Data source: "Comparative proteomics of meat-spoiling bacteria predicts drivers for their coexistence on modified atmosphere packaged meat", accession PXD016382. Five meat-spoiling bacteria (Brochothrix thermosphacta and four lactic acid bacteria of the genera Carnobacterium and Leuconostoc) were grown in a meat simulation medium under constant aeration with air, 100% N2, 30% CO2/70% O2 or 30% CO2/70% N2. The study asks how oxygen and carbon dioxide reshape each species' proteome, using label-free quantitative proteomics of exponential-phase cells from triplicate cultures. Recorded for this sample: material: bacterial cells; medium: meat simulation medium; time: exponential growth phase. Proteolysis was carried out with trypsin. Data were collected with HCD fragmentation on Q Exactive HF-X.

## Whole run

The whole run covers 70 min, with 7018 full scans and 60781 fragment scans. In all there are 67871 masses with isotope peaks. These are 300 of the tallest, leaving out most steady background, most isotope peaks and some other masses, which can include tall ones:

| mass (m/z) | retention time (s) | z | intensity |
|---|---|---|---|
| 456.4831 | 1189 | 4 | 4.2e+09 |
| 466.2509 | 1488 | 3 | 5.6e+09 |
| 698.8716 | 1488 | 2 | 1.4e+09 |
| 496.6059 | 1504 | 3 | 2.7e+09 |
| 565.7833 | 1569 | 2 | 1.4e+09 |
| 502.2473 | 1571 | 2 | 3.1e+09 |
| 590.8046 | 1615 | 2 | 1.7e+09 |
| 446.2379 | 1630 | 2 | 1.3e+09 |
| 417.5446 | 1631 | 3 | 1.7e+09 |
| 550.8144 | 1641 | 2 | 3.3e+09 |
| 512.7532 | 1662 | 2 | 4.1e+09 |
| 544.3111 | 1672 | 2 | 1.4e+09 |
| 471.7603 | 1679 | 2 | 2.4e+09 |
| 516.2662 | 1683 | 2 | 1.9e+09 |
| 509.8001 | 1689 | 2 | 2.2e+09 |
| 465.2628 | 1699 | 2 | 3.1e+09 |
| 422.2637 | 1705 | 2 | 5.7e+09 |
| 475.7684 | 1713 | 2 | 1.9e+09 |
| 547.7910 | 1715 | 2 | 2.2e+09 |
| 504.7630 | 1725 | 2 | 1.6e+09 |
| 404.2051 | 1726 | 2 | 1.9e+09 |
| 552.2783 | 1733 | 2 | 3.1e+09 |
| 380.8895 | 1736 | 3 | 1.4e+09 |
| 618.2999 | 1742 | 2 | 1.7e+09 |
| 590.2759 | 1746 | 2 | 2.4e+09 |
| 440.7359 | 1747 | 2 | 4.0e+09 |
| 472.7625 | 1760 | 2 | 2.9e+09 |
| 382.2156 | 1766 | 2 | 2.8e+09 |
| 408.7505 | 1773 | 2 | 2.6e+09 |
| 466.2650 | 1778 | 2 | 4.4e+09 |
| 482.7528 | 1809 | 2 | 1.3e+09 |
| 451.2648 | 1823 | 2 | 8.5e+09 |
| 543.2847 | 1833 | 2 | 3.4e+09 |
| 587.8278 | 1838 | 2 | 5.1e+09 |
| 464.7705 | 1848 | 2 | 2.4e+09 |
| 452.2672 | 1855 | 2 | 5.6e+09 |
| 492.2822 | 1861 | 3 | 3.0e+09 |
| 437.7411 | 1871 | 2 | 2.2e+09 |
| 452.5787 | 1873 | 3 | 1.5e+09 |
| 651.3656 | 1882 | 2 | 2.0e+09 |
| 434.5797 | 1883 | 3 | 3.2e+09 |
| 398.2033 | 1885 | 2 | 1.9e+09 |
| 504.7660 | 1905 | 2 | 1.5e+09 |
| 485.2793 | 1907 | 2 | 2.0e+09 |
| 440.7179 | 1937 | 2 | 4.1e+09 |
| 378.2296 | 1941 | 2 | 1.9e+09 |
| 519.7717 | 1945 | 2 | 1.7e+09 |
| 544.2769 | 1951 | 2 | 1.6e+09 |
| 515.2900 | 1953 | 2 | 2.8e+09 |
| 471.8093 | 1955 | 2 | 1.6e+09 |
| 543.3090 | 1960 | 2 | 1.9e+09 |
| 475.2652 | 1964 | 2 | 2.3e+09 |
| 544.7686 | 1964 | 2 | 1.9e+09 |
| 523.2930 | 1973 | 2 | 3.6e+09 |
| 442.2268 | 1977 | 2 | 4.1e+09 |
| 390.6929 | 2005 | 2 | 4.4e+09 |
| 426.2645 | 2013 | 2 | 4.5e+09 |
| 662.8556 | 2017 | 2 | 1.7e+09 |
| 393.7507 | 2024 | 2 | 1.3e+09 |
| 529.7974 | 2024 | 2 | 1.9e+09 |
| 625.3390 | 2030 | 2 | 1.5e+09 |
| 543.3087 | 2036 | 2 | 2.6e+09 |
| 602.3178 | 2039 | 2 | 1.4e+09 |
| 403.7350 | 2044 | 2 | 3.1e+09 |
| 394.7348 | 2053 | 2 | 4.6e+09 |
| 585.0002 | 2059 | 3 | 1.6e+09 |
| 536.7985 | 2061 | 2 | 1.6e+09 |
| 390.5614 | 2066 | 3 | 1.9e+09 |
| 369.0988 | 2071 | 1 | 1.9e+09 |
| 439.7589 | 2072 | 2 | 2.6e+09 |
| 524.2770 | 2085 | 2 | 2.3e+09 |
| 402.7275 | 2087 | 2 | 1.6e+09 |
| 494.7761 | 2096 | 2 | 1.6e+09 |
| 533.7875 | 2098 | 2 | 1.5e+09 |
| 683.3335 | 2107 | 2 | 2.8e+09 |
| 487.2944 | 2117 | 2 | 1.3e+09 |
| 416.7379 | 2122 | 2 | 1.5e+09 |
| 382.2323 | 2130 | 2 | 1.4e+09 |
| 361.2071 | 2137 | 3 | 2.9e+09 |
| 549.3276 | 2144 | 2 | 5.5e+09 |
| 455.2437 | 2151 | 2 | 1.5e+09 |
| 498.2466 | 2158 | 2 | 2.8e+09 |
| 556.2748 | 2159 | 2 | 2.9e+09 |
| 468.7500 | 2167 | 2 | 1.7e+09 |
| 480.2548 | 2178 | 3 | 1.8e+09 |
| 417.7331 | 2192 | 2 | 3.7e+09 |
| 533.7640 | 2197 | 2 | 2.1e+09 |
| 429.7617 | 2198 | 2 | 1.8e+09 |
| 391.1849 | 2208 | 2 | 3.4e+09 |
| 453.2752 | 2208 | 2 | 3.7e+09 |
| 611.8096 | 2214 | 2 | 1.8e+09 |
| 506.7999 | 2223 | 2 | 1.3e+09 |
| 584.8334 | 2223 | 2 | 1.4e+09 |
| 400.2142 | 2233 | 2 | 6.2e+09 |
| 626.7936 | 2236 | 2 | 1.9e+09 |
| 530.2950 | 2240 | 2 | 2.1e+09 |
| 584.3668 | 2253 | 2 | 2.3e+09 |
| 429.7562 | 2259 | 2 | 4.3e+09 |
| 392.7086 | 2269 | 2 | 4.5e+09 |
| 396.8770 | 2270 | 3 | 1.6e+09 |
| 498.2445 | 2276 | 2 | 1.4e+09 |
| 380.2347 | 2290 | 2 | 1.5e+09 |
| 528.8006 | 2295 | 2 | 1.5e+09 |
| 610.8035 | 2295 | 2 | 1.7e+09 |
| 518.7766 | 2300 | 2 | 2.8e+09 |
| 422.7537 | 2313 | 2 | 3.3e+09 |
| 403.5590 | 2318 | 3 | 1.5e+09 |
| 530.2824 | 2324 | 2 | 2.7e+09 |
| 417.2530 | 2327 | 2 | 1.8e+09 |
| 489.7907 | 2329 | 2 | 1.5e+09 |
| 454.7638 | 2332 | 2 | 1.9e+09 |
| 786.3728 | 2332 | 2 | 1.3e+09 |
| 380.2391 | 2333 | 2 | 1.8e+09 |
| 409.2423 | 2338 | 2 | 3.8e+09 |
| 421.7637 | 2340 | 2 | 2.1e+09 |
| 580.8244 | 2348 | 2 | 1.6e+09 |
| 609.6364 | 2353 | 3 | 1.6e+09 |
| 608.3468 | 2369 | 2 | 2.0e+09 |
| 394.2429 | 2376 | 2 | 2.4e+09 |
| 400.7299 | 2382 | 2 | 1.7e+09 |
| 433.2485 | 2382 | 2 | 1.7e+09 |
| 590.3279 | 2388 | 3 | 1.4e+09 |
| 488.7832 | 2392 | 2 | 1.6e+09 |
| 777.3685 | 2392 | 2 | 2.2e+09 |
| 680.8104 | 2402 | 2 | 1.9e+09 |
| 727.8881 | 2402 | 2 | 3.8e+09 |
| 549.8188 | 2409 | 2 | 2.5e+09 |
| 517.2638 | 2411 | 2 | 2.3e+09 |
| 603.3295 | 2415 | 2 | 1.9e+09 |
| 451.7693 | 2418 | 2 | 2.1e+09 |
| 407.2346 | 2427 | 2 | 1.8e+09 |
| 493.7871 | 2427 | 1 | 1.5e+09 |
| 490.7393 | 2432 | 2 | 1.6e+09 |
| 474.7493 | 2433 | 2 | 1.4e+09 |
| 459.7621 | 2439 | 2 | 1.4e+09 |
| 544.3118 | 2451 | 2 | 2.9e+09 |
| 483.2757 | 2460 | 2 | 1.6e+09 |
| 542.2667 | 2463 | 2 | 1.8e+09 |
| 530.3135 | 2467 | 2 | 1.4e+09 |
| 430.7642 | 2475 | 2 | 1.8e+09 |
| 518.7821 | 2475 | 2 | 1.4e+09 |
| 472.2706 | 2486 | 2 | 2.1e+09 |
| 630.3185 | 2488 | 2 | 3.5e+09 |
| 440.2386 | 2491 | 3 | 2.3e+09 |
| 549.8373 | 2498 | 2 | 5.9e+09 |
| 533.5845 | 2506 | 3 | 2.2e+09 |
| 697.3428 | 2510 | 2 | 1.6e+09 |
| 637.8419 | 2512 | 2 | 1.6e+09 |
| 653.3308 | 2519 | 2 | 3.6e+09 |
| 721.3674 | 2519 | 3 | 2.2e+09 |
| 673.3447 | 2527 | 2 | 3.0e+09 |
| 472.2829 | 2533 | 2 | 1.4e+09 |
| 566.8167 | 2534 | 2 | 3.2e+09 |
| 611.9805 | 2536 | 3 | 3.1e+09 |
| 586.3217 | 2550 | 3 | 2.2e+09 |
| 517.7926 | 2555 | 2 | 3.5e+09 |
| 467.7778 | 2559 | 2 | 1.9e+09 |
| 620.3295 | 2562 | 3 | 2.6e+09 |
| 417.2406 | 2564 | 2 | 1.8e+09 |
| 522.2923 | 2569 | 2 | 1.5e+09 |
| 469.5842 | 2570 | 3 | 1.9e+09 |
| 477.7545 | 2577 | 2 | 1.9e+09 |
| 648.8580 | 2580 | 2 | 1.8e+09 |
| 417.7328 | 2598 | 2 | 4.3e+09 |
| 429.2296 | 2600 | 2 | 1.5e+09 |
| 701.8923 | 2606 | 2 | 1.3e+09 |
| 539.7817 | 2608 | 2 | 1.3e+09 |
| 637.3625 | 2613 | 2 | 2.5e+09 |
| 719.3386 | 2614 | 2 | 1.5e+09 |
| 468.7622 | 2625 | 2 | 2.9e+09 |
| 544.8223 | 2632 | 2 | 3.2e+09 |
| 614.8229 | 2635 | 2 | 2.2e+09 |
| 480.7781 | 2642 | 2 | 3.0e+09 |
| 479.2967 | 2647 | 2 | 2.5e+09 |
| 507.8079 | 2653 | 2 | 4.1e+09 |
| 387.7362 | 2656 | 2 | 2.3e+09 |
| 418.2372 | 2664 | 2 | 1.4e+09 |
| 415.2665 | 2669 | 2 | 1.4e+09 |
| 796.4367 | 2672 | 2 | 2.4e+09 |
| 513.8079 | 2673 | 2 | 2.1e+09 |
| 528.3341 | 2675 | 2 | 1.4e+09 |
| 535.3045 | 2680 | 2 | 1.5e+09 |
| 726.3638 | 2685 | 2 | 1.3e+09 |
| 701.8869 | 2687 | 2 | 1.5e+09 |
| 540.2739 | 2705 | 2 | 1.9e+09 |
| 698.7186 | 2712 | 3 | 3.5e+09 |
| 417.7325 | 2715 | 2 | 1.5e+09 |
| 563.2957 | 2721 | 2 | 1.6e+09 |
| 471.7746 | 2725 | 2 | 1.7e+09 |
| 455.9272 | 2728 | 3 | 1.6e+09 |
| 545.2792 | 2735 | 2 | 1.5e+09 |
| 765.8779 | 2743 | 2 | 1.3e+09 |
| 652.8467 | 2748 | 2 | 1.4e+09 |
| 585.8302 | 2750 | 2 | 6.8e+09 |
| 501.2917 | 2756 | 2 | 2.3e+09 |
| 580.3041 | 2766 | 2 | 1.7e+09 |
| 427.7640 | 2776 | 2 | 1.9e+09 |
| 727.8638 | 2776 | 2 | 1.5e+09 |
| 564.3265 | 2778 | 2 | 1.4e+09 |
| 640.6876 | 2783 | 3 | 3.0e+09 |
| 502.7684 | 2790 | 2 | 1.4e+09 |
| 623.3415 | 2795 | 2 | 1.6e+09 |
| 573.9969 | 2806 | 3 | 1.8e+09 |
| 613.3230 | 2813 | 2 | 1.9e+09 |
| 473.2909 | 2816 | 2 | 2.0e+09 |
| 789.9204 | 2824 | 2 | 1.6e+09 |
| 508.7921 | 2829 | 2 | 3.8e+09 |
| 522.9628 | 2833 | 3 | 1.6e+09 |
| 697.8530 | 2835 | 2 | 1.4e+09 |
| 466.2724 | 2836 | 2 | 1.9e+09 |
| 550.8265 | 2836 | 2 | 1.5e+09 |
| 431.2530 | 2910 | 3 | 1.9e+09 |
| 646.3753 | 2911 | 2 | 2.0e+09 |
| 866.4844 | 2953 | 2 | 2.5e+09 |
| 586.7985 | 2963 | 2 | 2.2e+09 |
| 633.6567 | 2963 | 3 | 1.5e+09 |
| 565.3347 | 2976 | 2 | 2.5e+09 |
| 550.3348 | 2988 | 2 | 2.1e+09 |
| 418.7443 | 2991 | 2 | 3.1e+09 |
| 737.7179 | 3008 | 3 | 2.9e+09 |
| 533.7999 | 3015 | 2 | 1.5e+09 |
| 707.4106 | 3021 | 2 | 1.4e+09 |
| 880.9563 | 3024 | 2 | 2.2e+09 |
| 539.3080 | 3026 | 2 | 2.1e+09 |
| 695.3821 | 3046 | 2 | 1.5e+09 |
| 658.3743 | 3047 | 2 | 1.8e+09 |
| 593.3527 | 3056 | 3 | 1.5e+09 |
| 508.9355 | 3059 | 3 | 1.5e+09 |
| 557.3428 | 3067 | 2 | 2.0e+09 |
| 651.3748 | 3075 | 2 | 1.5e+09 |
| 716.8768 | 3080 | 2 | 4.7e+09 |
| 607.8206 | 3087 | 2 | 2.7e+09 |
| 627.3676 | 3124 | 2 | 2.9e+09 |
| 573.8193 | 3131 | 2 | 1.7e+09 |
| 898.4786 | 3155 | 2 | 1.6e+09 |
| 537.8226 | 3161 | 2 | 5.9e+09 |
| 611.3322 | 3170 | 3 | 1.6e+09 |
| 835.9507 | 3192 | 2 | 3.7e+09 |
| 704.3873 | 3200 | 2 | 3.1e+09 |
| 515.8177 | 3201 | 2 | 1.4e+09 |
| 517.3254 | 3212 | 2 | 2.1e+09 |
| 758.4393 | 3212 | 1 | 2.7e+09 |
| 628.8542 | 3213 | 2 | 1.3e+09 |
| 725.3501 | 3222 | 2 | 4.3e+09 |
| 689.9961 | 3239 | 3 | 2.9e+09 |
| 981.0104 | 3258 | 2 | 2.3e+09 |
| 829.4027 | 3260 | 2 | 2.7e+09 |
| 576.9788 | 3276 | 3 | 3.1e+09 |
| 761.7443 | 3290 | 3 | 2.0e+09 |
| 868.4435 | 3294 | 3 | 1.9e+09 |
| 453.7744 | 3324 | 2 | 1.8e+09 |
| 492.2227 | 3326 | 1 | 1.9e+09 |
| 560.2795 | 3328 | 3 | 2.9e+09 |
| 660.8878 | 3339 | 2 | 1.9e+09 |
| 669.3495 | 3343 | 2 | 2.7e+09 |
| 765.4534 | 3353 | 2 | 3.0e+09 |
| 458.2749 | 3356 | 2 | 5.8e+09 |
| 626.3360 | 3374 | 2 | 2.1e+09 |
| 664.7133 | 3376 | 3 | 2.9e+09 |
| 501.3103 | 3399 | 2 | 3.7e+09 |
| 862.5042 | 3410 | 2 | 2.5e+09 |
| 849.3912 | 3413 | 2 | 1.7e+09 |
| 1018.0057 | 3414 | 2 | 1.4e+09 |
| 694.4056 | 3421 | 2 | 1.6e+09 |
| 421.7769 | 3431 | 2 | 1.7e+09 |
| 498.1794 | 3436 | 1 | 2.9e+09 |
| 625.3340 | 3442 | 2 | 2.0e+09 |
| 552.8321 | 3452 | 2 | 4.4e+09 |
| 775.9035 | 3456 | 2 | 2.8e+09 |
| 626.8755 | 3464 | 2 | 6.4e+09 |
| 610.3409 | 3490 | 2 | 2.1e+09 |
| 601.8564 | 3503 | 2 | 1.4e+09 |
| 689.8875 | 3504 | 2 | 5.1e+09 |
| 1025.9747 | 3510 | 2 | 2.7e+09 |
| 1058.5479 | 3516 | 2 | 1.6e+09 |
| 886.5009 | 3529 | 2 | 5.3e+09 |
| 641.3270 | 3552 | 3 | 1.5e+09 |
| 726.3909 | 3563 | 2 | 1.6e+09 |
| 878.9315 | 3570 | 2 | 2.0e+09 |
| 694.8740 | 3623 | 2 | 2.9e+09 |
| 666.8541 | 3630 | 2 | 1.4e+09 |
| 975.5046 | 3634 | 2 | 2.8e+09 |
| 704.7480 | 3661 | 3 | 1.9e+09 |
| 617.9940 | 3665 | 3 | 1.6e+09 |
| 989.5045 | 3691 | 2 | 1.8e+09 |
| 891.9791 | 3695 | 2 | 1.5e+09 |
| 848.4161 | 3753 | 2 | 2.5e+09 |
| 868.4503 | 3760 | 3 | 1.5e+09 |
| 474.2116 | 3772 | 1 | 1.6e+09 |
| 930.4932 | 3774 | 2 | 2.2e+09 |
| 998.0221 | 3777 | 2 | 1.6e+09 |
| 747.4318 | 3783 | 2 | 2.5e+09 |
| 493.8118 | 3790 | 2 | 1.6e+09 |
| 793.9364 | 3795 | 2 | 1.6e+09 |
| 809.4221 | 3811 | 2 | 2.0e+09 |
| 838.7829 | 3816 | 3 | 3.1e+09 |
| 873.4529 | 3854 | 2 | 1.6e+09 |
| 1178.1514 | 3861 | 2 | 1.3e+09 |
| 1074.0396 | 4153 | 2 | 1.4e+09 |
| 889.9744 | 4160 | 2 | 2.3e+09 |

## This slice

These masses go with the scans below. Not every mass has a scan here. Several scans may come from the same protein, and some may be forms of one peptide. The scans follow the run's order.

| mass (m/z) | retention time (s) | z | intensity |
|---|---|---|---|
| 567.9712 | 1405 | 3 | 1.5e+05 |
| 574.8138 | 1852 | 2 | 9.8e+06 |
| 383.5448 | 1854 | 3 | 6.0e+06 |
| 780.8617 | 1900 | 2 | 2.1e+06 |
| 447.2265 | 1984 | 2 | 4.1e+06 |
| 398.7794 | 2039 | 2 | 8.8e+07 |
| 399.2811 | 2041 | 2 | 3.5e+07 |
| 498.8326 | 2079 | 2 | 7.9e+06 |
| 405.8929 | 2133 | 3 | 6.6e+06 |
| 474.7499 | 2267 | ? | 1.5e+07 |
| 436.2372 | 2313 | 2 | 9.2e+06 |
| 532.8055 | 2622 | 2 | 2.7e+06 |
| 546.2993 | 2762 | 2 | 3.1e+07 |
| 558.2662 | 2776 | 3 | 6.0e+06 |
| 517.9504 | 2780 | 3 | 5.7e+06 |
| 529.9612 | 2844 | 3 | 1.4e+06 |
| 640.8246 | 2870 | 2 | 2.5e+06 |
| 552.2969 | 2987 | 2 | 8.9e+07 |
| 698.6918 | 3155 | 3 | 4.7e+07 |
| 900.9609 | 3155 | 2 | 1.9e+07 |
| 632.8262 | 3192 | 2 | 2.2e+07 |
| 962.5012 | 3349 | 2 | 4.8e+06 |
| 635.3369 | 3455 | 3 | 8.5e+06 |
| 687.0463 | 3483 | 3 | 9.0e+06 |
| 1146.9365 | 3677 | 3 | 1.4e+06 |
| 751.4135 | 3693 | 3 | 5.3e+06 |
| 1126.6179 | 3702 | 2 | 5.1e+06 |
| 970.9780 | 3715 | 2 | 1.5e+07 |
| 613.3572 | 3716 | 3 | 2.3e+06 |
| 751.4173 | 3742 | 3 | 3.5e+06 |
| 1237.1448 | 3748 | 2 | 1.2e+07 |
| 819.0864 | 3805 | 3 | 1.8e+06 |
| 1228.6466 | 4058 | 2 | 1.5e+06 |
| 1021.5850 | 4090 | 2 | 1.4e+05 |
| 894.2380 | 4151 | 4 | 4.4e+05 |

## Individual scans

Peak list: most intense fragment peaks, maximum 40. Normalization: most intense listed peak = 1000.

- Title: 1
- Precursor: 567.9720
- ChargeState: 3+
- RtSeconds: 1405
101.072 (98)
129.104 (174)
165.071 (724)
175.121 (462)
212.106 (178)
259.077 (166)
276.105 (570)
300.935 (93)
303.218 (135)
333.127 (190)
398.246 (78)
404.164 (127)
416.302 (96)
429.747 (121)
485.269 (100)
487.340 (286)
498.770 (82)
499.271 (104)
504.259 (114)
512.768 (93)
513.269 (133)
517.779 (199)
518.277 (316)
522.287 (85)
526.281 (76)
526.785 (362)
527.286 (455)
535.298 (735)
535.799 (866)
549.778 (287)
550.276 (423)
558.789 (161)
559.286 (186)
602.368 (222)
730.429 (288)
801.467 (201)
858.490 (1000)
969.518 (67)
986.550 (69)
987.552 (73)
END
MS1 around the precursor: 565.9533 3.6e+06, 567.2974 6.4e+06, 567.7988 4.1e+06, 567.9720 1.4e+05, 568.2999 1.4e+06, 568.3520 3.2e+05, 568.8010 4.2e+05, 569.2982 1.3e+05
Call: no confident match

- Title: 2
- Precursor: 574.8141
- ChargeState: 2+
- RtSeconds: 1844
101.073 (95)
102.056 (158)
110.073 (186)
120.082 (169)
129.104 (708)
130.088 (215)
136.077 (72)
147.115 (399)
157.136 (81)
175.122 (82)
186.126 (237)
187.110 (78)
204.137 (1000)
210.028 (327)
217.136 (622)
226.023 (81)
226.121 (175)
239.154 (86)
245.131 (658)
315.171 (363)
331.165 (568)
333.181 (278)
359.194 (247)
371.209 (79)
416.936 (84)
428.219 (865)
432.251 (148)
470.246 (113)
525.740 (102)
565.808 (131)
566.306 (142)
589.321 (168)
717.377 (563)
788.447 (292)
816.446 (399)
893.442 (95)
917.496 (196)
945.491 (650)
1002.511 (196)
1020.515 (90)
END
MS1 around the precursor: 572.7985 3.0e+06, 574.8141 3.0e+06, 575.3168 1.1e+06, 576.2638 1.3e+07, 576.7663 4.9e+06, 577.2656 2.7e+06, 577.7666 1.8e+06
Call: VRDFAQVEGK (confident, 99%)
Explained peaks:
101.073,Q immonium
102.056,E immonium
120.082,F immonium
129.104,y1-H2O
130.088,y1-NH3
147.115,y1
186.126,y2-H2O
187.110,y2-NH3
204.137,y2
239.154,b2-NH3
315.171,y3-H2O
333.181,y3
359.194,b6++
371.209,b3
428.219,internal-AQVE
432.251,y4
565.808,prec-H2O++
566.306,prec-NH3++
589.321,b5
717.377,b6
788.447,a7
816.446,b7
893.442,y8
917.496,a8
945.491,b8
1002.511,b9

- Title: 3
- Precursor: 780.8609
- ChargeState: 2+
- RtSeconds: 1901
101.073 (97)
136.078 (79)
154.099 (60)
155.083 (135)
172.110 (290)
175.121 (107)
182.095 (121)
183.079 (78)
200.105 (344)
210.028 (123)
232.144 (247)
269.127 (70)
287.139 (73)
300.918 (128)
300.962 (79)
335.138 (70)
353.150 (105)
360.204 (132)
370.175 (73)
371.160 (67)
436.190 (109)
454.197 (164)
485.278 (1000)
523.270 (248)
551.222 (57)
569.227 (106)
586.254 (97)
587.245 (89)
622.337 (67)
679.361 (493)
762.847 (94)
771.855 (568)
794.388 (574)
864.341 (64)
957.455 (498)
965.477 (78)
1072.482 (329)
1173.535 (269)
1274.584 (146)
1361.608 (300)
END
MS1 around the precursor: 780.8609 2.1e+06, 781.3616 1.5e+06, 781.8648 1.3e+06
Call: QASTTDYN(+0.98)GVYQGR (confident, 99%)
Explained peaks:
101.073,a1
136.078,Y immonium
172.110,a2
175.121,y1
182.095,b2-H2O
183.079,b2-NH3
200.105,b2
232.144,y2
269.127,b3-H2O
287.139,b3
360.204,y3
370.175,b4-H2O
371.160,b4-NH3
523.270,y4
586.254,b6-H2O
622.337,y5
679.361,y6
771.855,prec-H2O++
794.388,y7
864.341,b8-H2O
957.455,y8
1072.482,y9
1173.535,y10
1274.584,y11
1361.608,y12

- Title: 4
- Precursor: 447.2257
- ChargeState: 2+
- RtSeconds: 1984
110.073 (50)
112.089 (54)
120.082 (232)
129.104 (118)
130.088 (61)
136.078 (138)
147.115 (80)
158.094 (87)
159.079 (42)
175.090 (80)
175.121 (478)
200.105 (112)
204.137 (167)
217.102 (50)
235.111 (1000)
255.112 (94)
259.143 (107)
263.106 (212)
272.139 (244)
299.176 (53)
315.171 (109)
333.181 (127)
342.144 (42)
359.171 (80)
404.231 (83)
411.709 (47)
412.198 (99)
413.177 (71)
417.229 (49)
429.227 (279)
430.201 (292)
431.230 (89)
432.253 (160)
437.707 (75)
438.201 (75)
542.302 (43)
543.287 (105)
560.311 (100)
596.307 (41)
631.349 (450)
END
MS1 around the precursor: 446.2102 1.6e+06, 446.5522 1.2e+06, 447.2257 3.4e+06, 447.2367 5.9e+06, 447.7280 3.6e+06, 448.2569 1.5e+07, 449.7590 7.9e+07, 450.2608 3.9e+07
Against scan 2, this peptide measures about 255.18 Da lighter. The peaks in common include that scan's y1, y2, y3 and y4.
Call: DFAQVEGK (confident, 99%)
Explained peaks:
120.082,F immonium
129.104,y1-H2O
130.088,y1-NH3
147.115,y1
200.105,internal-AQ
204.137,y2
235.111,a2
263.106,b2
299.176,internal-AQV
315.171,y3-H2O
333.181,y3
432.253,y4
542.302,y5-H2O
543.287,y5-NH3
560.311,y5
631.349,y6

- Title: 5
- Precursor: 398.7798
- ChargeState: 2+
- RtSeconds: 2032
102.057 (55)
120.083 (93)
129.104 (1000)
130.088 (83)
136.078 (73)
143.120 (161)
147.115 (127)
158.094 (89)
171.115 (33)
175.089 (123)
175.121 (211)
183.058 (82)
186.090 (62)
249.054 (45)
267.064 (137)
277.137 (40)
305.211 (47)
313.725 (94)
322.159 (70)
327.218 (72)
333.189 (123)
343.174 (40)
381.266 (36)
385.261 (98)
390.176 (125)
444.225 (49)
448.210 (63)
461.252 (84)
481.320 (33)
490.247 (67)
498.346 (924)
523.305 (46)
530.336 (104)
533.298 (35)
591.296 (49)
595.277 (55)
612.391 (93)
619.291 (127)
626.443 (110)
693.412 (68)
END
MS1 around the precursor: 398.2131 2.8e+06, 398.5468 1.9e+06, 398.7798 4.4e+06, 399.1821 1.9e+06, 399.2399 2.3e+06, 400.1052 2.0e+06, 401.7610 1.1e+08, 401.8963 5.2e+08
Call: GLKPILR (doubtful, 35%) or something else (leaning, 65%)
Explained peaks:
143.120,a2
158.094,y1-NH3
171.115,b2
175.121,y1
305.211,y5-NH3++
313.725,y5++
481.320,y4-NH3
498.346,y4
626.443,y5

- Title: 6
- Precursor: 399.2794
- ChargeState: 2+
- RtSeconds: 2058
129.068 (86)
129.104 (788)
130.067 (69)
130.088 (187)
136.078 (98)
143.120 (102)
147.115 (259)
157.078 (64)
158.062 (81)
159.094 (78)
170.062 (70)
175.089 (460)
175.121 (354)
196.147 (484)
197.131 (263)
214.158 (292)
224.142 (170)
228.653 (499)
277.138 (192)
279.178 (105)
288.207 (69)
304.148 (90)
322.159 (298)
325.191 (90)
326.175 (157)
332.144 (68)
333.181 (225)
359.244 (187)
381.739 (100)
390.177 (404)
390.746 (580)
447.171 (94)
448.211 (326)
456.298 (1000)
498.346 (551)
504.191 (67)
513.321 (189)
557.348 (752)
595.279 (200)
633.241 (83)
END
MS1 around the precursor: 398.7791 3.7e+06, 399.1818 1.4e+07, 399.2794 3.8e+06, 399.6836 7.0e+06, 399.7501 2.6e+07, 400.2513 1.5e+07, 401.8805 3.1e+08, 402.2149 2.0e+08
Call: GLKPILR with an M+1 precursor (tentative, 50%) or something else (tentative, 50%)
Explained peaks:
143.120,a2
175.121,y1
288.207,y2
498.346,y4

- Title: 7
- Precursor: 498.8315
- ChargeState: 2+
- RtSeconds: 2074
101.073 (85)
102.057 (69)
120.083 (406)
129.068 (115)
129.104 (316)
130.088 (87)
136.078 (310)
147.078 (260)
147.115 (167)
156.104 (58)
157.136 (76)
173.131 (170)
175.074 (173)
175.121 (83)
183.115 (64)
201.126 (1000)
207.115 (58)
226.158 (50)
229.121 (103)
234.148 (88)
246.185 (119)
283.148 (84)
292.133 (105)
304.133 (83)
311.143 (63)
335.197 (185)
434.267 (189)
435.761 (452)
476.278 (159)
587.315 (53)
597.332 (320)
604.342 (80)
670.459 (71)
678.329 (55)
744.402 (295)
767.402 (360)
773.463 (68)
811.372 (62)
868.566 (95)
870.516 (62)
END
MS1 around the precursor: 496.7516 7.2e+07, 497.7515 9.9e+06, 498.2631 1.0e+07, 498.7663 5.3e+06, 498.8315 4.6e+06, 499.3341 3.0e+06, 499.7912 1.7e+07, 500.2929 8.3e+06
Call: KPTPITIVK (fairly confident, 90%)
Explained peaks:
129.104,y1-H2O
130.088,y1-NH3
147.115,y1
226.158,b2
246.185,y2
670.459,y6
868.566,y8

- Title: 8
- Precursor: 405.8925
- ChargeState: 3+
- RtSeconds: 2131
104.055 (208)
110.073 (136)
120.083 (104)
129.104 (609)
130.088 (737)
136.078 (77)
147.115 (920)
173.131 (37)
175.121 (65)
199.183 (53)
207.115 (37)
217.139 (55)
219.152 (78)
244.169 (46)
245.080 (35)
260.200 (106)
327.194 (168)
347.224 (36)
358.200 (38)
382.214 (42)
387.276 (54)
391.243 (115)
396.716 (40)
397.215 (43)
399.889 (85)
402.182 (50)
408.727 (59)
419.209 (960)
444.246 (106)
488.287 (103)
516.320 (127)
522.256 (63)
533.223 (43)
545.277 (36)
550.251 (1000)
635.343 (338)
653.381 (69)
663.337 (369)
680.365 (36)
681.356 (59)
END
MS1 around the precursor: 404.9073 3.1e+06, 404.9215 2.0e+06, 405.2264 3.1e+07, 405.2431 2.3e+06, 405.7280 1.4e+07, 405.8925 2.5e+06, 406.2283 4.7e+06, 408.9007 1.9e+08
Call: QSIAYHEIVR (fairly confident, 90%)
Explained peaks:
110.073,H immonium
136.078,Y immonium
175.121,y1
327.194,y5++
382.214,b4-H2O
387.276,y3
399.889,prec-H2O+++
408.727,y6++
444.246,y7++
516.320,y4
545.277,b5-H2O
653.381,y5

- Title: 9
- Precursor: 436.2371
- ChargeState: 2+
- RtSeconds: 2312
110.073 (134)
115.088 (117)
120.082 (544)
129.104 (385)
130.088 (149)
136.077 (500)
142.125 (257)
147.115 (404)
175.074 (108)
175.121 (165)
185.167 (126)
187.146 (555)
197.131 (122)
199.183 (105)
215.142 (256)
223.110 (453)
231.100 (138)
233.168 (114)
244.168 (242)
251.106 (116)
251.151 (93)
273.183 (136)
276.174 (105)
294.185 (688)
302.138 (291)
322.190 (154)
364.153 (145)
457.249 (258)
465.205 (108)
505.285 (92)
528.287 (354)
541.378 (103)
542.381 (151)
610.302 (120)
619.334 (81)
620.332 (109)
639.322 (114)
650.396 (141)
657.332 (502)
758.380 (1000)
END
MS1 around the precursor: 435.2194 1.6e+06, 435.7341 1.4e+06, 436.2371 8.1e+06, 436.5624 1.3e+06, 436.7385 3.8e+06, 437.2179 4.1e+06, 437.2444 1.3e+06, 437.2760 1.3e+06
Call: ITEAYFK (confident, 99%)
Explained peaks:
120.082,F immonium
129.104,y1-H2O
130.088,y1-NH3
136.077,Y immonium
147.115,y1
187.146,a2
197.131,b2-H2O
215.142,b2
231.100,internal-TE
276.174,y2-H2O
294.185,y2
302.138,internal-TEA
364.153,internal-EAY
457.249,y3
465.205,internal-TEAY
528.287,y4
639.322,y5-H2O
657.332,y5
758.380,y6

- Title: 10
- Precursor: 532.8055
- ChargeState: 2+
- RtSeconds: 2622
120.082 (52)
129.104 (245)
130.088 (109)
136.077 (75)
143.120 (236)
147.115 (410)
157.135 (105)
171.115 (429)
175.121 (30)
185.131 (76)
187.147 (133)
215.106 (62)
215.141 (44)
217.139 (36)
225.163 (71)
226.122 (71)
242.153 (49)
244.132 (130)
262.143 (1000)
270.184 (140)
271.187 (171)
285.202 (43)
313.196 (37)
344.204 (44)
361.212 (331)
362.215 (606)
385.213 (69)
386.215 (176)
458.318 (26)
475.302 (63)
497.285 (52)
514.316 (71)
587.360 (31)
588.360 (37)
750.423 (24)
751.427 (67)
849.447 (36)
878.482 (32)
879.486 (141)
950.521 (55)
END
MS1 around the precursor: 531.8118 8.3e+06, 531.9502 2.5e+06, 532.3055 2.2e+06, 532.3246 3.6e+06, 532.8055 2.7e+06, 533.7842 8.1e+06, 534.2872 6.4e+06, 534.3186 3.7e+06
Call: LAGAYEVALR with an M+2 precursor (leaning, 65%) or something else (doubtful, 35%)
Explained peaks:
136.077,Y immonium
157.135,a2
175.121,y1
185.131,b2
242.153,b3
458.318,y4
587.360,y5
588.360,y5 isotope
750.423,y6
751.427,y6 isotope
878.482,y8
879.486,y8 isotope

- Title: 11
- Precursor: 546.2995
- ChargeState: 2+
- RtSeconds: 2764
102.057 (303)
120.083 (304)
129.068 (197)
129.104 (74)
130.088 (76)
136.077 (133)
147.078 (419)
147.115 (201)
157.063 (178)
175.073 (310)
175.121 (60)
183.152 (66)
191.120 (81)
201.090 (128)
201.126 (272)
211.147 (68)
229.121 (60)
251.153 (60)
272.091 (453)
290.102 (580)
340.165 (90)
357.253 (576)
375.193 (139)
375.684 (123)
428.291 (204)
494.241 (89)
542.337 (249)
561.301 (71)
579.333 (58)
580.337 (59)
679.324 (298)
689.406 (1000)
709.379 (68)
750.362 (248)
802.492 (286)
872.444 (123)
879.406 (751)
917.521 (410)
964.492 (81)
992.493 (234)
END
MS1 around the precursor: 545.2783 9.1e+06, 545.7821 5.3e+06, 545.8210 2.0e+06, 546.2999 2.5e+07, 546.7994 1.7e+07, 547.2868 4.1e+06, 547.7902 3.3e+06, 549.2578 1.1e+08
Call: SSDIFNAPIK (confident, 99%)
Explained peaks:
120.083,F immonium
129.104,y1-H2O
130.088,y1-NH3
147.078,a2
147.115,y1
157.063,b2-H2O
175.073,b2
183.152,internal-PI-CO
201.126,internal-DI-CO
211.147,internal-PI
229.121,internal-DI
272.091,b3-H2O
290.102,b3
357.253,y3
428.291,y4
542.337,y5
689.406,y6
802.492,y7
917.521,y8

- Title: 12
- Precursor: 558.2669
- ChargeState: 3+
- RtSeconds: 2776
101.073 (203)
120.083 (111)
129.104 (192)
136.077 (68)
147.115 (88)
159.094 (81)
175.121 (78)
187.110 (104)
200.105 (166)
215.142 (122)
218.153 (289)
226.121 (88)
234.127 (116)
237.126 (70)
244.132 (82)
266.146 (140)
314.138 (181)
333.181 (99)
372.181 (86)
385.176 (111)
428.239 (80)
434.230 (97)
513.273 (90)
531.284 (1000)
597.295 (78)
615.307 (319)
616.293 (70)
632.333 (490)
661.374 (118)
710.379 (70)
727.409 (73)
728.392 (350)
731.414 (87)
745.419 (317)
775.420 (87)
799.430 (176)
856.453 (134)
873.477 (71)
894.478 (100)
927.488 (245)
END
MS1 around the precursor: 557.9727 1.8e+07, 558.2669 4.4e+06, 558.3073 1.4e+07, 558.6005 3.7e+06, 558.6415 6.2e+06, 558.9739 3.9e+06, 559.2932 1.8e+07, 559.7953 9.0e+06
Call: NFDESWYDAEIKR (fairly confident, 90%)
Explained peaks:
120.083,F immonium
136.077,Y immonium
159.094,W immonium
175.121,y1
234.127,a2
731.414,y6
894.478,y7

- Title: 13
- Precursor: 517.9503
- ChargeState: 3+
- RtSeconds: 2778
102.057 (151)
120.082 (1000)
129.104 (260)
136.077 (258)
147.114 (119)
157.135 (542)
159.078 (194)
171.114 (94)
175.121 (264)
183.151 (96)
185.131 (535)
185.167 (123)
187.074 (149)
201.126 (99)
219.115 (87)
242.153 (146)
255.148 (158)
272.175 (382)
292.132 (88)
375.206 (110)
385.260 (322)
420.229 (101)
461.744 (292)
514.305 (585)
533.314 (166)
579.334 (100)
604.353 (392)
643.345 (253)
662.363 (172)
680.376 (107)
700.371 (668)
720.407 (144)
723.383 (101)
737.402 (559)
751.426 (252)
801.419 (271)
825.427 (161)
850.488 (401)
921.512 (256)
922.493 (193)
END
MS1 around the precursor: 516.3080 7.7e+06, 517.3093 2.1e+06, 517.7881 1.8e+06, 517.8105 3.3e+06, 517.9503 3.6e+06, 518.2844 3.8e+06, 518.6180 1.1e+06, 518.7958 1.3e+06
Call: KYQLAFTGEELPR (confident, 99%)
Explained peaks:
102.057,E immonium
120.082,F immonium
136.077,Y immonium
157.135,internal-LA-CO
159.078,internal-TG
175.121,y1
185.131,internal-LA
187.074,internal-GE
219.115,internal-AF
242.153,internal-QL
255.148,y2-NH3
272.175,y2
292.132,internal-YQ
385.260,y3
420.229,b3
514.305,y4
533.314,b4
604.353,b5
643.345,y5
700.371,y6
751.426,b6
801.419,y7

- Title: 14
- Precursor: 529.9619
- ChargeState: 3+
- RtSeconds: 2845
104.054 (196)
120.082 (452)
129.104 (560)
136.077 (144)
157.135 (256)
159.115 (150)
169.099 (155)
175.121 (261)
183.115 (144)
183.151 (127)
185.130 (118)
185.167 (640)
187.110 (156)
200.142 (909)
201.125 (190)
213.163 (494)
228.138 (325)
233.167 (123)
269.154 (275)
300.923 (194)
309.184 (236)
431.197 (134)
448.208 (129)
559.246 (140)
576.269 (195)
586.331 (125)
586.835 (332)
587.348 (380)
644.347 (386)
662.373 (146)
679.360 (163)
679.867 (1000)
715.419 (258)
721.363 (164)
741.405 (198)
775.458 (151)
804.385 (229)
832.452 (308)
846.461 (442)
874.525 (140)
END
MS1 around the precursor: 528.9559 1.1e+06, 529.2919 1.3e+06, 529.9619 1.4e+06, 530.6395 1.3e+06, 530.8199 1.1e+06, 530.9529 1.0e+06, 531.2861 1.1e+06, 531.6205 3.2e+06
Call: no reliable match

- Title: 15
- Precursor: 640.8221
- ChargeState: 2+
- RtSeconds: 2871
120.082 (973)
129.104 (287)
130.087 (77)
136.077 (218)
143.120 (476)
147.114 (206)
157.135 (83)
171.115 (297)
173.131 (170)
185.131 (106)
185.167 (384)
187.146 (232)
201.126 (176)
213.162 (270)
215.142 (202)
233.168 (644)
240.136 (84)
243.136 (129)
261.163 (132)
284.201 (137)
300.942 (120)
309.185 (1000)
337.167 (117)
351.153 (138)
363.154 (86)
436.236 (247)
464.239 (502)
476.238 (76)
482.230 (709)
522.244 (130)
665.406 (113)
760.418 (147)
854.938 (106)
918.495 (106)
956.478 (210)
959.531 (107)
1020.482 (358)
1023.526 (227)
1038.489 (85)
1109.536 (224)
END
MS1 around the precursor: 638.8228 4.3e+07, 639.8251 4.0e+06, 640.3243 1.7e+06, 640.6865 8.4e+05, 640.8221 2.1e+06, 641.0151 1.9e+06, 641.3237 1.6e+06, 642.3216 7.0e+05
Call: FLGTM(+15.99)IEYYK (fairly confident, 90%)
Explained peaks:
120.082,F immonium
129.104,y1-H2O
130.087,y1-NH3
136.077,Y immonium
147.114,y1
233.168,a2
261.163,b2
482.230,y7++
956.478,y8-CH4SO
1020.482,y8

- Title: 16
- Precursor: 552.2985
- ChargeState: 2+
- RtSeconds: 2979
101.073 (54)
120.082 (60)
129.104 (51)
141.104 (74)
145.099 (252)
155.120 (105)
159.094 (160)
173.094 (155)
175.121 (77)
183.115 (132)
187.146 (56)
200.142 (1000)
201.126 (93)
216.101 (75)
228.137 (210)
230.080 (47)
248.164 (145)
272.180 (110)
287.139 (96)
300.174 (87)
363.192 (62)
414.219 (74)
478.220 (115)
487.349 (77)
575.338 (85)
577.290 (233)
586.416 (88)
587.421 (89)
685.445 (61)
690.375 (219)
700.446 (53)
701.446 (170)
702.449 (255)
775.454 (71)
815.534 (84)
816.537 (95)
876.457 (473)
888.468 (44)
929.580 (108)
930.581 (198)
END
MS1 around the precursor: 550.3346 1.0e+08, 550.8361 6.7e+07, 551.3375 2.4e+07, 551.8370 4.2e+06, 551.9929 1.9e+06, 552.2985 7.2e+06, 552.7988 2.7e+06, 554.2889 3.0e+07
Call: NIWIVDDTK (confident, 99%)
Explained peaks:
129.104,y1-H2O
159.094,W immonium
200.142,a2
228.137,b2
248.164,y2
272.180,internal-IW-CO
300.174,internal-IW
363.192,y3
414.219,b3
478.220,y4
577.290,y5
690.375,y6
876.457,y7

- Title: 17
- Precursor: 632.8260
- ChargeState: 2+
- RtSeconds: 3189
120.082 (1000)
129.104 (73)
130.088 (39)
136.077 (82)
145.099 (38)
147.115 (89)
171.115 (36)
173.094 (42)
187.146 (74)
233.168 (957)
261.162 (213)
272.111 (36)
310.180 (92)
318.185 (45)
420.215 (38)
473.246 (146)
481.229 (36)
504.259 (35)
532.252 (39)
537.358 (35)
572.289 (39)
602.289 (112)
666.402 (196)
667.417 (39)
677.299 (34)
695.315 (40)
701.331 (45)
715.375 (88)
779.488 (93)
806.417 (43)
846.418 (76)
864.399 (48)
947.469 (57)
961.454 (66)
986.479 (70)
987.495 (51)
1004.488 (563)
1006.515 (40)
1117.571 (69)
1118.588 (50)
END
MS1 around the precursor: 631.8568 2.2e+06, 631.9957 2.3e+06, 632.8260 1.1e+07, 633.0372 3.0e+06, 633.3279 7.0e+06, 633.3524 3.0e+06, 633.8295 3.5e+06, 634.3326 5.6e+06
Relative to scan 15, this peptide measures about 15.99 Da lighter. Shared peaks include scan 15's b2 and y1. Shifted by that mass: that scan's y8 to 1004.488.
Call: FLGTMIEYYK (confident, 99%)
Explained peaks:
120.082,F immonium
129.104,y1-H2O
130.088,y1-NH3
136.077,Y immonium
147.115,y1
171.115,internal-LG
233.168,a2
261.162,b2
310.180,y2
318.185,b3
473.246,y3
602.289,y4
715.375,y5
846.418,y6
947.469,y7
986.479,y8-H2O
1004.488,y8
1117.571,y9

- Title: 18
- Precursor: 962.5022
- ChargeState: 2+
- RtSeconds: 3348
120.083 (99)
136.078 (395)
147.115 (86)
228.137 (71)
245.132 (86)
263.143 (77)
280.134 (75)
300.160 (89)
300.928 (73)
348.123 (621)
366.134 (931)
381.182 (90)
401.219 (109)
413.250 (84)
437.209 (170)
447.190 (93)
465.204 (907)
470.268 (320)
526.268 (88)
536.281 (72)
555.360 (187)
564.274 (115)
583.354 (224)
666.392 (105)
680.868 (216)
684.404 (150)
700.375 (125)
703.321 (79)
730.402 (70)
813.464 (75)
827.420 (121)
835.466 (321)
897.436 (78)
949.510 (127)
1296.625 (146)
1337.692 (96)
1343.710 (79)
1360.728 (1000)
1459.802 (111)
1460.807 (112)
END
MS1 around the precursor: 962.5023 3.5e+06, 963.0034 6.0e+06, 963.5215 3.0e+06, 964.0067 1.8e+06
Call: DSYVVPNSLNPSLDYLK (fairly confident, 90%)
Explained peaks:
136.078,Y immonium
147.115,y1
228.137,internal-LN
263.143,internal-YV
348.123,b3-H2O
366.134,b3
437.209,a4
447.190,b4-H2O
465.204,b4
526.268,internal-PNSLN
536.281,a5
564.274,b5
680.868,y12++
730.402,y13++
835.466,y7
949.510,y8
1343.710,y12-NH3
1360.728,y12
1459.802,y13
1460.807,y13 isotope

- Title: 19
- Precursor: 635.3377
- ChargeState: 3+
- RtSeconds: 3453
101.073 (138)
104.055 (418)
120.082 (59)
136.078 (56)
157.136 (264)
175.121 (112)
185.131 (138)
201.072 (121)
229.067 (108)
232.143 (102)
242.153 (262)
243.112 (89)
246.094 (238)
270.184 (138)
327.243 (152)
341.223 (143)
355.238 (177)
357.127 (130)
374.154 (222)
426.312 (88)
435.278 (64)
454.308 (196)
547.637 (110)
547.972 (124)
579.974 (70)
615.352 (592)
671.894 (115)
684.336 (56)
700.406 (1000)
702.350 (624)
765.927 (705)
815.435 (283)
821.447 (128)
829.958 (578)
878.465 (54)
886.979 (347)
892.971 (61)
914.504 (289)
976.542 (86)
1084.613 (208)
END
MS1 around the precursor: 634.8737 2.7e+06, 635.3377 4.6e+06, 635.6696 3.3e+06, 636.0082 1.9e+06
Call: not identified

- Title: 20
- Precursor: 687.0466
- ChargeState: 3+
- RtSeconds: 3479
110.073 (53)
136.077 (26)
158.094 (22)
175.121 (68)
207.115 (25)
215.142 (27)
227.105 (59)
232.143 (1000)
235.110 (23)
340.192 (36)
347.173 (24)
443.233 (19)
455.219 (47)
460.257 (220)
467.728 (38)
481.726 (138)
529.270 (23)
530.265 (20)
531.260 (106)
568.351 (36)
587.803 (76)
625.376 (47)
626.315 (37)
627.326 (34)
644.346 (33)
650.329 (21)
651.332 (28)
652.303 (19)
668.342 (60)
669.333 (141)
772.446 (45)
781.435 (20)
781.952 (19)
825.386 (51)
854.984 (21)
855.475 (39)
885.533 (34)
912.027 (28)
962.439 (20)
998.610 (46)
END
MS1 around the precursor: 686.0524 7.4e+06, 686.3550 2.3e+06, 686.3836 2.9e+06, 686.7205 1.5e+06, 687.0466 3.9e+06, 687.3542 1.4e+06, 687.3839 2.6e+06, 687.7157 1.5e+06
Call: (-17.03)-QREEALDHVLLFGPPGLGK (fairly confident, 90%)
Explained peaks:
110.073,H immonium
347.173,b6-NH3++
481.726,b8++
531.260,b9++
568.351,y6
587.803,b10++
625.376,y7
644.346,b11++
772.446,y8
825.386,b7
885.533,y9
962.439,b8
998.610,y10

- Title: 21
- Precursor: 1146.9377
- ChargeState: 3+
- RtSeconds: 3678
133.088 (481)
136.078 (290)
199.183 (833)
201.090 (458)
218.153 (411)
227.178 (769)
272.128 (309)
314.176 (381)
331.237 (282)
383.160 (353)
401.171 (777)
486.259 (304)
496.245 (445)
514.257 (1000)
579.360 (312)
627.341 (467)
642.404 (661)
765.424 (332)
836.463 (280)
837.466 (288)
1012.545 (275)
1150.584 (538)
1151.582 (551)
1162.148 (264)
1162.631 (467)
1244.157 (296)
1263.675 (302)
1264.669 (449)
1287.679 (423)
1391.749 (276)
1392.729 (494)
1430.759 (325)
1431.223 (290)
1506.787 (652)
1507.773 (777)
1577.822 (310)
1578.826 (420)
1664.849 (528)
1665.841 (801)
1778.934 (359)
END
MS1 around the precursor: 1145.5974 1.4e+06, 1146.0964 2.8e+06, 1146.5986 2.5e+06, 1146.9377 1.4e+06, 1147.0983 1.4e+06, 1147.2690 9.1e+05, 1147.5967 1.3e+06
Call: unidentified

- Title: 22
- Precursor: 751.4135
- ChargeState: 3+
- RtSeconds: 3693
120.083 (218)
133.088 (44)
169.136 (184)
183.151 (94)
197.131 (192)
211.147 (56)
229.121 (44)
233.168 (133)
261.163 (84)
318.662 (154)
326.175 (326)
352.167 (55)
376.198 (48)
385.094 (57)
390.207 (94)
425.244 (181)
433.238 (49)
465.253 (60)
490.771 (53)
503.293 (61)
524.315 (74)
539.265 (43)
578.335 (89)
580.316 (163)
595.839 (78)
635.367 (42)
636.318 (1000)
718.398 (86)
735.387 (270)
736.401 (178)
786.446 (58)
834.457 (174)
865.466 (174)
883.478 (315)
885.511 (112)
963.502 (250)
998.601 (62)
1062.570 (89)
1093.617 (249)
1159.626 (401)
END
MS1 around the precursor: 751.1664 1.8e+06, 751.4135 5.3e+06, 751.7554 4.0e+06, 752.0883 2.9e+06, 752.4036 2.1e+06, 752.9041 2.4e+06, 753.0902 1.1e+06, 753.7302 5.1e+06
Call: VHDILGTFPLPVEVVPYGSGR (fairly confident, 90%)
Explained peaks:
120.083,F immonium
169.136,internal-PV-CO
183.151,internal-PL-CO
197.131,internal-PV
211.147,internal-PL
229.121,internal-DI
318.662,y6++
326.175,internal-PVE
352.167,b3
376.198,y4
425.244,internal-PVEV
433.238,b8-H2O++
465.253,b4
490.771,b9++
524.315,internal-PVEVV
539.265,y5
578.335,b5
580.316,y11++
595.839,b11++
636.318,y6
718.398,b7-H2O
735.387,y7
736.401,b7
834.457,y8
865.466,b8-H2O
883.478,b8
963.502,y9
1062.570,y10
1093.617,b10
1159.626,y11
Likely interfering peptide: FIELIVDNPSLLK, 2+, precursor 750.95. Ions: b2 261.163, b3 390.207, b4 503.293, y7 786.446, y8 885.511, y9 998.601

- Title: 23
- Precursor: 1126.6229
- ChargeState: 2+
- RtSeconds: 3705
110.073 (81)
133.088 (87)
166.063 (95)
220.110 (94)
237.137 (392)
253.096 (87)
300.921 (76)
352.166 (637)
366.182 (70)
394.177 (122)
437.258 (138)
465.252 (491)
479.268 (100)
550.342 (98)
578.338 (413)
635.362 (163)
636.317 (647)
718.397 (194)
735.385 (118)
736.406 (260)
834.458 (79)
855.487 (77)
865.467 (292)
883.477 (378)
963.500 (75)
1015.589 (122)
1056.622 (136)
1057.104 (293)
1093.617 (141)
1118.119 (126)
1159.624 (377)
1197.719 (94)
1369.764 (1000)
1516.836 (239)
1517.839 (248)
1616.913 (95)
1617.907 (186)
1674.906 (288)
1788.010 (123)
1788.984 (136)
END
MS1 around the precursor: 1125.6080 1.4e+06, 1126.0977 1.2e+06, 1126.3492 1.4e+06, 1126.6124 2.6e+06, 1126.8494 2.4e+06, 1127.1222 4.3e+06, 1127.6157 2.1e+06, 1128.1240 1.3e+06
Same neutral mass as scan 22, at another charge and at about the same time. Shared peaks include scan 22's b7, b8, b10, y6, y7, y8, y9 and y11.
Call: VHDILGTFPLPVEVVPYGSGR (confident, 99%)
Explained peaks:
110.073,H immonium
237.137,b2
253.096,internal-HD
352.166,b3
366.182,internal-HDI
437.258,a4
465.252,b4
479.268,internal-HDIL
550.342,a5
578.338,b5
635.362,b6
636.317,y6
718.397,b7-H2O
735.385,y7
736.406,b7
834.458,y8
855.487,a8
865.467,b8-H2O
883.477,b8
963.500,y9
1093.617,b10
1159.624,y11
1369.764,y13
1516.836,y14
1517.839,y14 isotope
1616.913,b15
1674.906,y16

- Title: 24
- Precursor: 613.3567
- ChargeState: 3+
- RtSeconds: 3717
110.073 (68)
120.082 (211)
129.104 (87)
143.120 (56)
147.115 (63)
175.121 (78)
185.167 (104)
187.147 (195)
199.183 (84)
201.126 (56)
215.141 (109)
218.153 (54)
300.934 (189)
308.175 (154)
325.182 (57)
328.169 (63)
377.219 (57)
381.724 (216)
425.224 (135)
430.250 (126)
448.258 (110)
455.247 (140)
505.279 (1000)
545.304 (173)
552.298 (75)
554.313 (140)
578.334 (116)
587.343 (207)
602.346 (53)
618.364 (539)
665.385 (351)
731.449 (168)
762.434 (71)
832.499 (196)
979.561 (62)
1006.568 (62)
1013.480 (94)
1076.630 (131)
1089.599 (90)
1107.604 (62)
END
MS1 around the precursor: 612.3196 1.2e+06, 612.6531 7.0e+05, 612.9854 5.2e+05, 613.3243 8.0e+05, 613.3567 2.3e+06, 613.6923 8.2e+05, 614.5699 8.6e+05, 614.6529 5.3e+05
Call: AVHFPLPPFTLIGATTR (confident, 99%)
Explained peaks:
110.073,H immonium
120.082,F immonium
143.120,a2
175.121,y1
187.147,internal-TL-CO
215.141,internal-TL
308.175,b3
377.219,y3
381.724,b7++
430.250,b8++
448.258,y4
455.247,b4
505.279,y5
545.304,b10-H2O++
552.298,b5
554.313,b10++
578.334,y11-H2O++
587.343,y11++
618.364,y6
665.385,b6
731.449,y7
762.434,b7
832.499,y8
979.561,y9
1006.568,b9
1076.630,y10
1089.599,b10-H2O
1107.604,b10

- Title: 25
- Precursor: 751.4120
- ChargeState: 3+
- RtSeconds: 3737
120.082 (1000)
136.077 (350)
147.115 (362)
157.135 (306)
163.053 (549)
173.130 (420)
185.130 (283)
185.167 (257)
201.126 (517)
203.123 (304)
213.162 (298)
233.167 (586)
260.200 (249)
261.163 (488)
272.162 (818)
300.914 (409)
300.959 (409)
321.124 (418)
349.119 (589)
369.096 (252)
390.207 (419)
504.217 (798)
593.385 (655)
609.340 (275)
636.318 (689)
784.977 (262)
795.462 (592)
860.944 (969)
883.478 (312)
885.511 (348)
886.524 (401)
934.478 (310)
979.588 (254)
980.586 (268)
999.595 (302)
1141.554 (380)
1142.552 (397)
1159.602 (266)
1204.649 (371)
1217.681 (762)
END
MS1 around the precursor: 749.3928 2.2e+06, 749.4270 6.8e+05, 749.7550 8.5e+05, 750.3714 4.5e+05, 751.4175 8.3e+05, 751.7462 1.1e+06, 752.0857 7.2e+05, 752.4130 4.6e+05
The same precursor as scan 22. The peaks in common include that scan's b8, y6 and y11.
Call: VHDILGTFPLPVEVVPYGSGR (tentative, 60%) or something else (tentative, 40%)
Explained peaks:
120.082,F immonium
136.077,Y immonium
636.318,y6
883.478,b8
1159.602,y11

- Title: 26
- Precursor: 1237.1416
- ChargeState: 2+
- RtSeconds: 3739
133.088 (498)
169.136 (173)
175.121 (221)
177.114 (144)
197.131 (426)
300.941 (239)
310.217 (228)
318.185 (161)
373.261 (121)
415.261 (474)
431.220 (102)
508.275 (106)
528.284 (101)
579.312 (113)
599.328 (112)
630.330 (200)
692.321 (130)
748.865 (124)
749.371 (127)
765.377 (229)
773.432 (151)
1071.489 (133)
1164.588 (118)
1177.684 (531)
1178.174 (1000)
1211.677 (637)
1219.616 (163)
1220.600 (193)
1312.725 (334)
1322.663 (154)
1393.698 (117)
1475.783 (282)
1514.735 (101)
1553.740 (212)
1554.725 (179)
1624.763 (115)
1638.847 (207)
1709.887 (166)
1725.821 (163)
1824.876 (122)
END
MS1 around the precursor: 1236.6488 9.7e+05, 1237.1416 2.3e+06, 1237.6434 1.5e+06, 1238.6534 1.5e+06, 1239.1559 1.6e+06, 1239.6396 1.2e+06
Call: FGIINAM(+15.99)AYYTPEELQEIVVR with an M+1 precursor (leaning, 80%) or FGIIN(+0.98)AM(+15.99)AYYTPEELQEIVVR (doubtful, 10%)
Explained peaks (top candidate):
175.121,y1
318.185,b3
373.261,y3
528.284,b5-NH3
599.328,b6-NH3
1211.677,y10
1312.725,y11
1475.783,y12
1638.847,y13
1709.887,y14

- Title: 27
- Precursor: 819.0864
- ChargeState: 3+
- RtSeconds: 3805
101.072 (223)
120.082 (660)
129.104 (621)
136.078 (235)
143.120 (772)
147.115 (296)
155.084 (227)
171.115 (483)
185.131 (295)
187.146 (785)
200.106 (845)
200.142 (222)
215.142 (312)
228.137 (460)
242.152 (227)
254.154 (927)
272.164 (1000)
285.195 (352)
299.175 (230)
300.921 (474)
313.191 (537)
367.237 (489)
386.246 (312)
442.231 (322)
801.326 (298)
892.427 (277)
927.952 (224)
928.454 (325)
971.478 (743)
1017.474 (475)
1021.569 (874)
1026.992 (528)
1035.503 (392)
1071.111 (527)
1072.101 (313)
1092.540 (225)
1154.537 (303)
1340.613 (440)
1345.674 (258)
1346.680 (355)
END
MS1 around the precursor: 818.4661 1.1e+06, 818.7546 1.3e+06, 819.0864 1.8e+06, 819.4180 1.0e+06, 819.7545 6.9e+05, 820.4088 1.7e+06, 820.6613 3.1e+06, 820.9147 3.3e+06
Call: unassigned

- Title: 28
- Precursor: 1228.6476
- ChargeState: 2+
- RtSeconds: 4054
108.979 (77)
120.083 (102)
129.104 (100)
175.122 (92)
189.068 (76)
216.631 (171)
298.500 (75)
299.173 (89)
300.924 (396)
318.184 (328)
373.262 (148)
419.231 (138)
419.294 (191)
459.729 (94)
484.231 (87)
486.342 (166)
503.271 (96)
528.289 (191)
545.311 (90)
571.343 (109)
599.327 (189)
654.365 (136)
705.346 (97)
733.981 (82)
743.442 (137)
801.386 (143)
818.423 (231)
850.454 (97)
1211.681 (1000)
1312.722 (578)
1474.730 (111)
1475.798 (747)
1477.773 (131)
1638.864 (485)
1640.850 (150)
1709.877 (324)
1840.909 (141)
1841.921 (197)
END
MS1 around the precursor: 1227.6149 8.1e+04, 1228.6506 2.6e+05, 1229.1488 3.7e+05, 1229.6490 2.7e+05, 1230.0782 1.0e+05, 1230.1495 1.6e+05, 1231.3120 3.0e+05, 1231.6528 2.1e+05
Call: FGIINAMAYYTPEELQEIVVR (confident, 99%)
Explained peaks:
120.083,F immonium
175.122,y1
299.173,internal-INA
318.184,b3
373.262,y3
486.342,y4
528.289,b5-NH3
545.311,b5
599.327,b6-NH3
743.442,y6
801.386,b8-NH3
818.423,b8
1211.681,y10
1312.722,y11
1475.798,y12
1638.864,y13
1709.877,y14
1840.909,y15
1841.921,b16

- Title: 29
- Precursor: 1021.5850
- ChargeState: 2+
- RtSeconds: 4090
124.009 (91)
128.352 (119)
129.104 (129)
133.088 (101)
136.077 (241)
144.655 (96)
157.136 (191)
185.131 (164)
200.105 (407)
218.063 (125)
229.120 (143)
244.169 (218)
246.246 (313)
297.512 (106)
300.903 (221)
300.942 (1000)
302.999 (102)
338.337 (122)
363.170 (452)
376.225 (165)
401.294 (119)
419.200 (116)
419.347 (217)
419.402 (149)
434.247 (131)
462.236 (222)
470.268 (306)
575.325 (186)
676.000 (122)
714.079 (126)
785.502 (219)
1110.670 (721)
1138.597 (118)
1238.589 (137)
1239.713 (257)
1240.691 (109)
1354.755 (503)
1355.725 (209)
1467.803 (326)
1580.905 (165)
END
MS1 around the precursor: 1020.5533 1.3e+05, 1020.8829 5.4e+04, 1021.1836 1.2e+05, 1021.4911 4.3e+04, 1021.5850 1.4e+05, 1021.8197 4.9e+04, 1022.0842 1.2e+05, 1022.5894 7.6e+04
Call: AQYVLLDEPLDGLDVLIR (fairly confident, 90%)
Explained peaks:
136.077,Y immonium
200.105,b2
363.170,b3
376.225,internal-YVL
401.294,y3
434.247,a4
462.236,b4
575.325,b5
785.502,y7
1110.670,y10
1239.713,y11
1354.755,y12
1467.803,y13
1580.905,y14

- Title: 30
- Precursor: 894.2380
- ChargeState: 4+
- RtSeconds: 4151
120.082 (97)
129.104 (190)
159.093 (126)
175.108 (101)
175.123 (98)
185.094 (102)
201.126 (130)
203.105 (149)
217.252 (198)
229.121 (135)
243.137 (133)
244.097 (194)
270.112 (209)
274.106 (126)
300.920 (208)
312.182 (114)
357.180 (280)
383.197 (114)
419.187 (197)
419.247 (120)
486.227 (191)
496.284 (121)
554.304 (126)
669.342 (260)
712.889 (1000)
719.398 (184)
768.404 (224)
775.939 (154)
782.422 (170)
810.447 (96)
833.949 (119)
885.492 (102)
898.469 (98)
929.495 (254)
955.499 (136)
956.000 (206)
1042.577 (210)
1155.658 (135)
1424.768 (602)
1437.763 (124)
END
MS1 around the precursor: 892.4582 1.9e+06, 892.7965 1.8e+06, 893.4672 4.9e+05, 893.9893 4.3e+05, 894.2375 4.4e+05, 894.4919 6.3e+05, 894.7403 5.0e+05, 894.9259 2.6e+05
Call: TTSGPAIEKPGDLVALLNELEPGDILFIDEIHR with an M+1 precursor (fairly confident, 85%) or something else (doubtful, 15%)
Explained peaks:
120.082,F immonium
175.108,a2
175.123,y1
185.094,b2-H2O
201.126,internal-DL-CO
203.105,b2
229.121,internal-DL
243.137,internal-IE
244.097,internal-NE
270.112,internal-PGD
312.182,y2
357.180,internal-LNE
383.197,y6-NH3++
486.227,internal-NELE
496.284,internal-PGDIL
554.304,y4
669.342,y5
712.889,y12++
719.398,b15++
768.404,y13-H2O++
775.939,b16++
782.422,y6
833.949,y14++
885.492,b9
898.469,y15++
929.495,y7
955.499,y16++
956.000,y16++ isotope
1042.577,y8
1155.658,y9
1424.768,y12
1437.763,b15

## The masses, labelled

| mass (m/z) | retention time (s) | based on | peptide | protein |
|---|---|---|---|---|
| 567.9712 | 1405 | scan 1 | not assigned | - |
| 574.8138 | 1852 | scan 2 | VRDFAQVEGK | ruvB |
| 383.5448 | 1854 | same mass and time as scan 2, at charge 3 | VRDFAQVEGK | ruvB |
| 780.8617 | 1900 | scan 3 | QASTTDYN(+0.98)GVYQGR | recU |
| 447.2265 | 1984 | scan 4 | DFAQVEGK | ruvB |
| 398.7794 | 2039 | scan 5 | GLKPILR (only a guess) | rpiA, if the peptide is right |
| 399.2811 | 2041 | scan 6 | GLKPILR with an M+1 precursor (uncertain) | rpiA, if the peptide is right |
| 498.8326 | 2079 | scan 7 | KPTPITIVK | recU |
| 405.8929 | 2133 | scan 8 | QSIAYHEIVR | recU |
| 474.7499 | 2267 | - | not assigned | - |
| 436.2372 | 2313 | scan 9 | ITEAYFK | recU |
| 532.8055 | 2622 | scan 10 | LAGAYEVALR with an M+2 precursor (uncertain) | ruvB, if the peptide is right |
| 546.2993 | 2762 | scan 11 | SSDIFNAPIK | ruvB |
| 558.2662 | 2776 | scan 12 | NFDESWYDAEIKR | ABC transporter ATP-binding protein (A0AB35FZF2) |
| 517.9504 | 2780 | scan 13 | KYQLAFTGEELPR | ABC transporter ATP-binding protein (A0AB35FZF2) |
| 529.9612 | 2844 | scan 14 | not assigned | - |
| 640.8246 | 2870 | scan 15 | FLGTM(+15.99)IEYYK | ruvB |
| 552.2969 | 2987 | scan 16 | NIWIVDDTK | rpiA |
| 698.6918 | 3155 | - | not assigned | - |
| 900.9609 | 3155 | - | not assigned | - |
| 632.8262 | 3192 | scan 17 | FLGTMIEYYK | ruvB |
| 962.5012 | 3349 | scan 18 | DSYVVPNSLNPSLDYLK | a variant or close relative of recU |
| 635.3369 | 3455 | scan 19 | not assigned | - |
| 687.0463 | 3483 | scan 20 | (-17.03)-QREEALDHVLLFGPPGLGK | ruvB |
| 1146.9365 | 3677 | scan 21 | not assigned | - |
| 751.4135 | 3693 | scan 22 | VHDILGTFPLPVEVVPYGSGR | rpiA |
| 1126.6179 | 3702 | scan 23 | VHDILGTFPLPVEVVPYGSGR | rpiA |
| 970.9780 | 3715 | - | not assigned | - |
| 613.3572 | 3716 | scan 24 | AVHFPLPPFTLIGATTR | ruvB |
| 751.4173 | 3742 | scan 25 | VHDILGTFPLPVEVVPYGSGR (uncertain) | rpiA, if the peptide is right |
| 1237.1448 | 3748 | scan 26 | FGIINAM(+15.99)AYYTPEELQEIVVR with an M+1 precursor (uncertain) | ruvB |
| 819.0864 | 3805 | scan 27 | not assigned | - |
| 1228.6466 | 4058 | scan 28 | FGIINAMAYYTPEELQEIVVR | ruvB |
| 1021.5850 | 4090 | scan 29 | AQYVLLDEPLDGLDVLIR | ABC transporter ATP-binding protein (A0AB35FZF2) |
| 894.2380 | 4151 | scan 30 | TTSGPAIEKPGDLVALLNELEPGDILFIDEIHR with an M+1 precursor | ruvB |

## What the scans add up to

- Scans 2, 4, 11, 15, 17, 20, 24, 26, 28 and 30: 8 peptides of Holliday junction branch migration complex subunit RuvB (ruvB, A0ABM9V2D2). These scans cover residues 66-84, 101-133, 163-179, 191-221, 246-255 and 284-293 of its 352 residues. Scan 10 may belong here too.
- Scans 3, 7, 8, 9 and 18: 5 peptides of Holliday junction resolvase RecU (recU, A0AB35FYM4) or of its close relatives.
- Scans 12, 13 and 29: 3 peptides of ABC transporter ATP-binding protein (KII88_05000, A0AB35FZF2). These scans cover residues 104-116, 146-163 and 220-232 of its 301 residues.
- Scans 16, 22 and 23: 2 peptides of Ribose-5-phosphate isomerase A (rpiA, A0AB35FZ59). These scans cover residues 113-142 of its 228 residues. Scans 5, 6 and 25 may belong here too.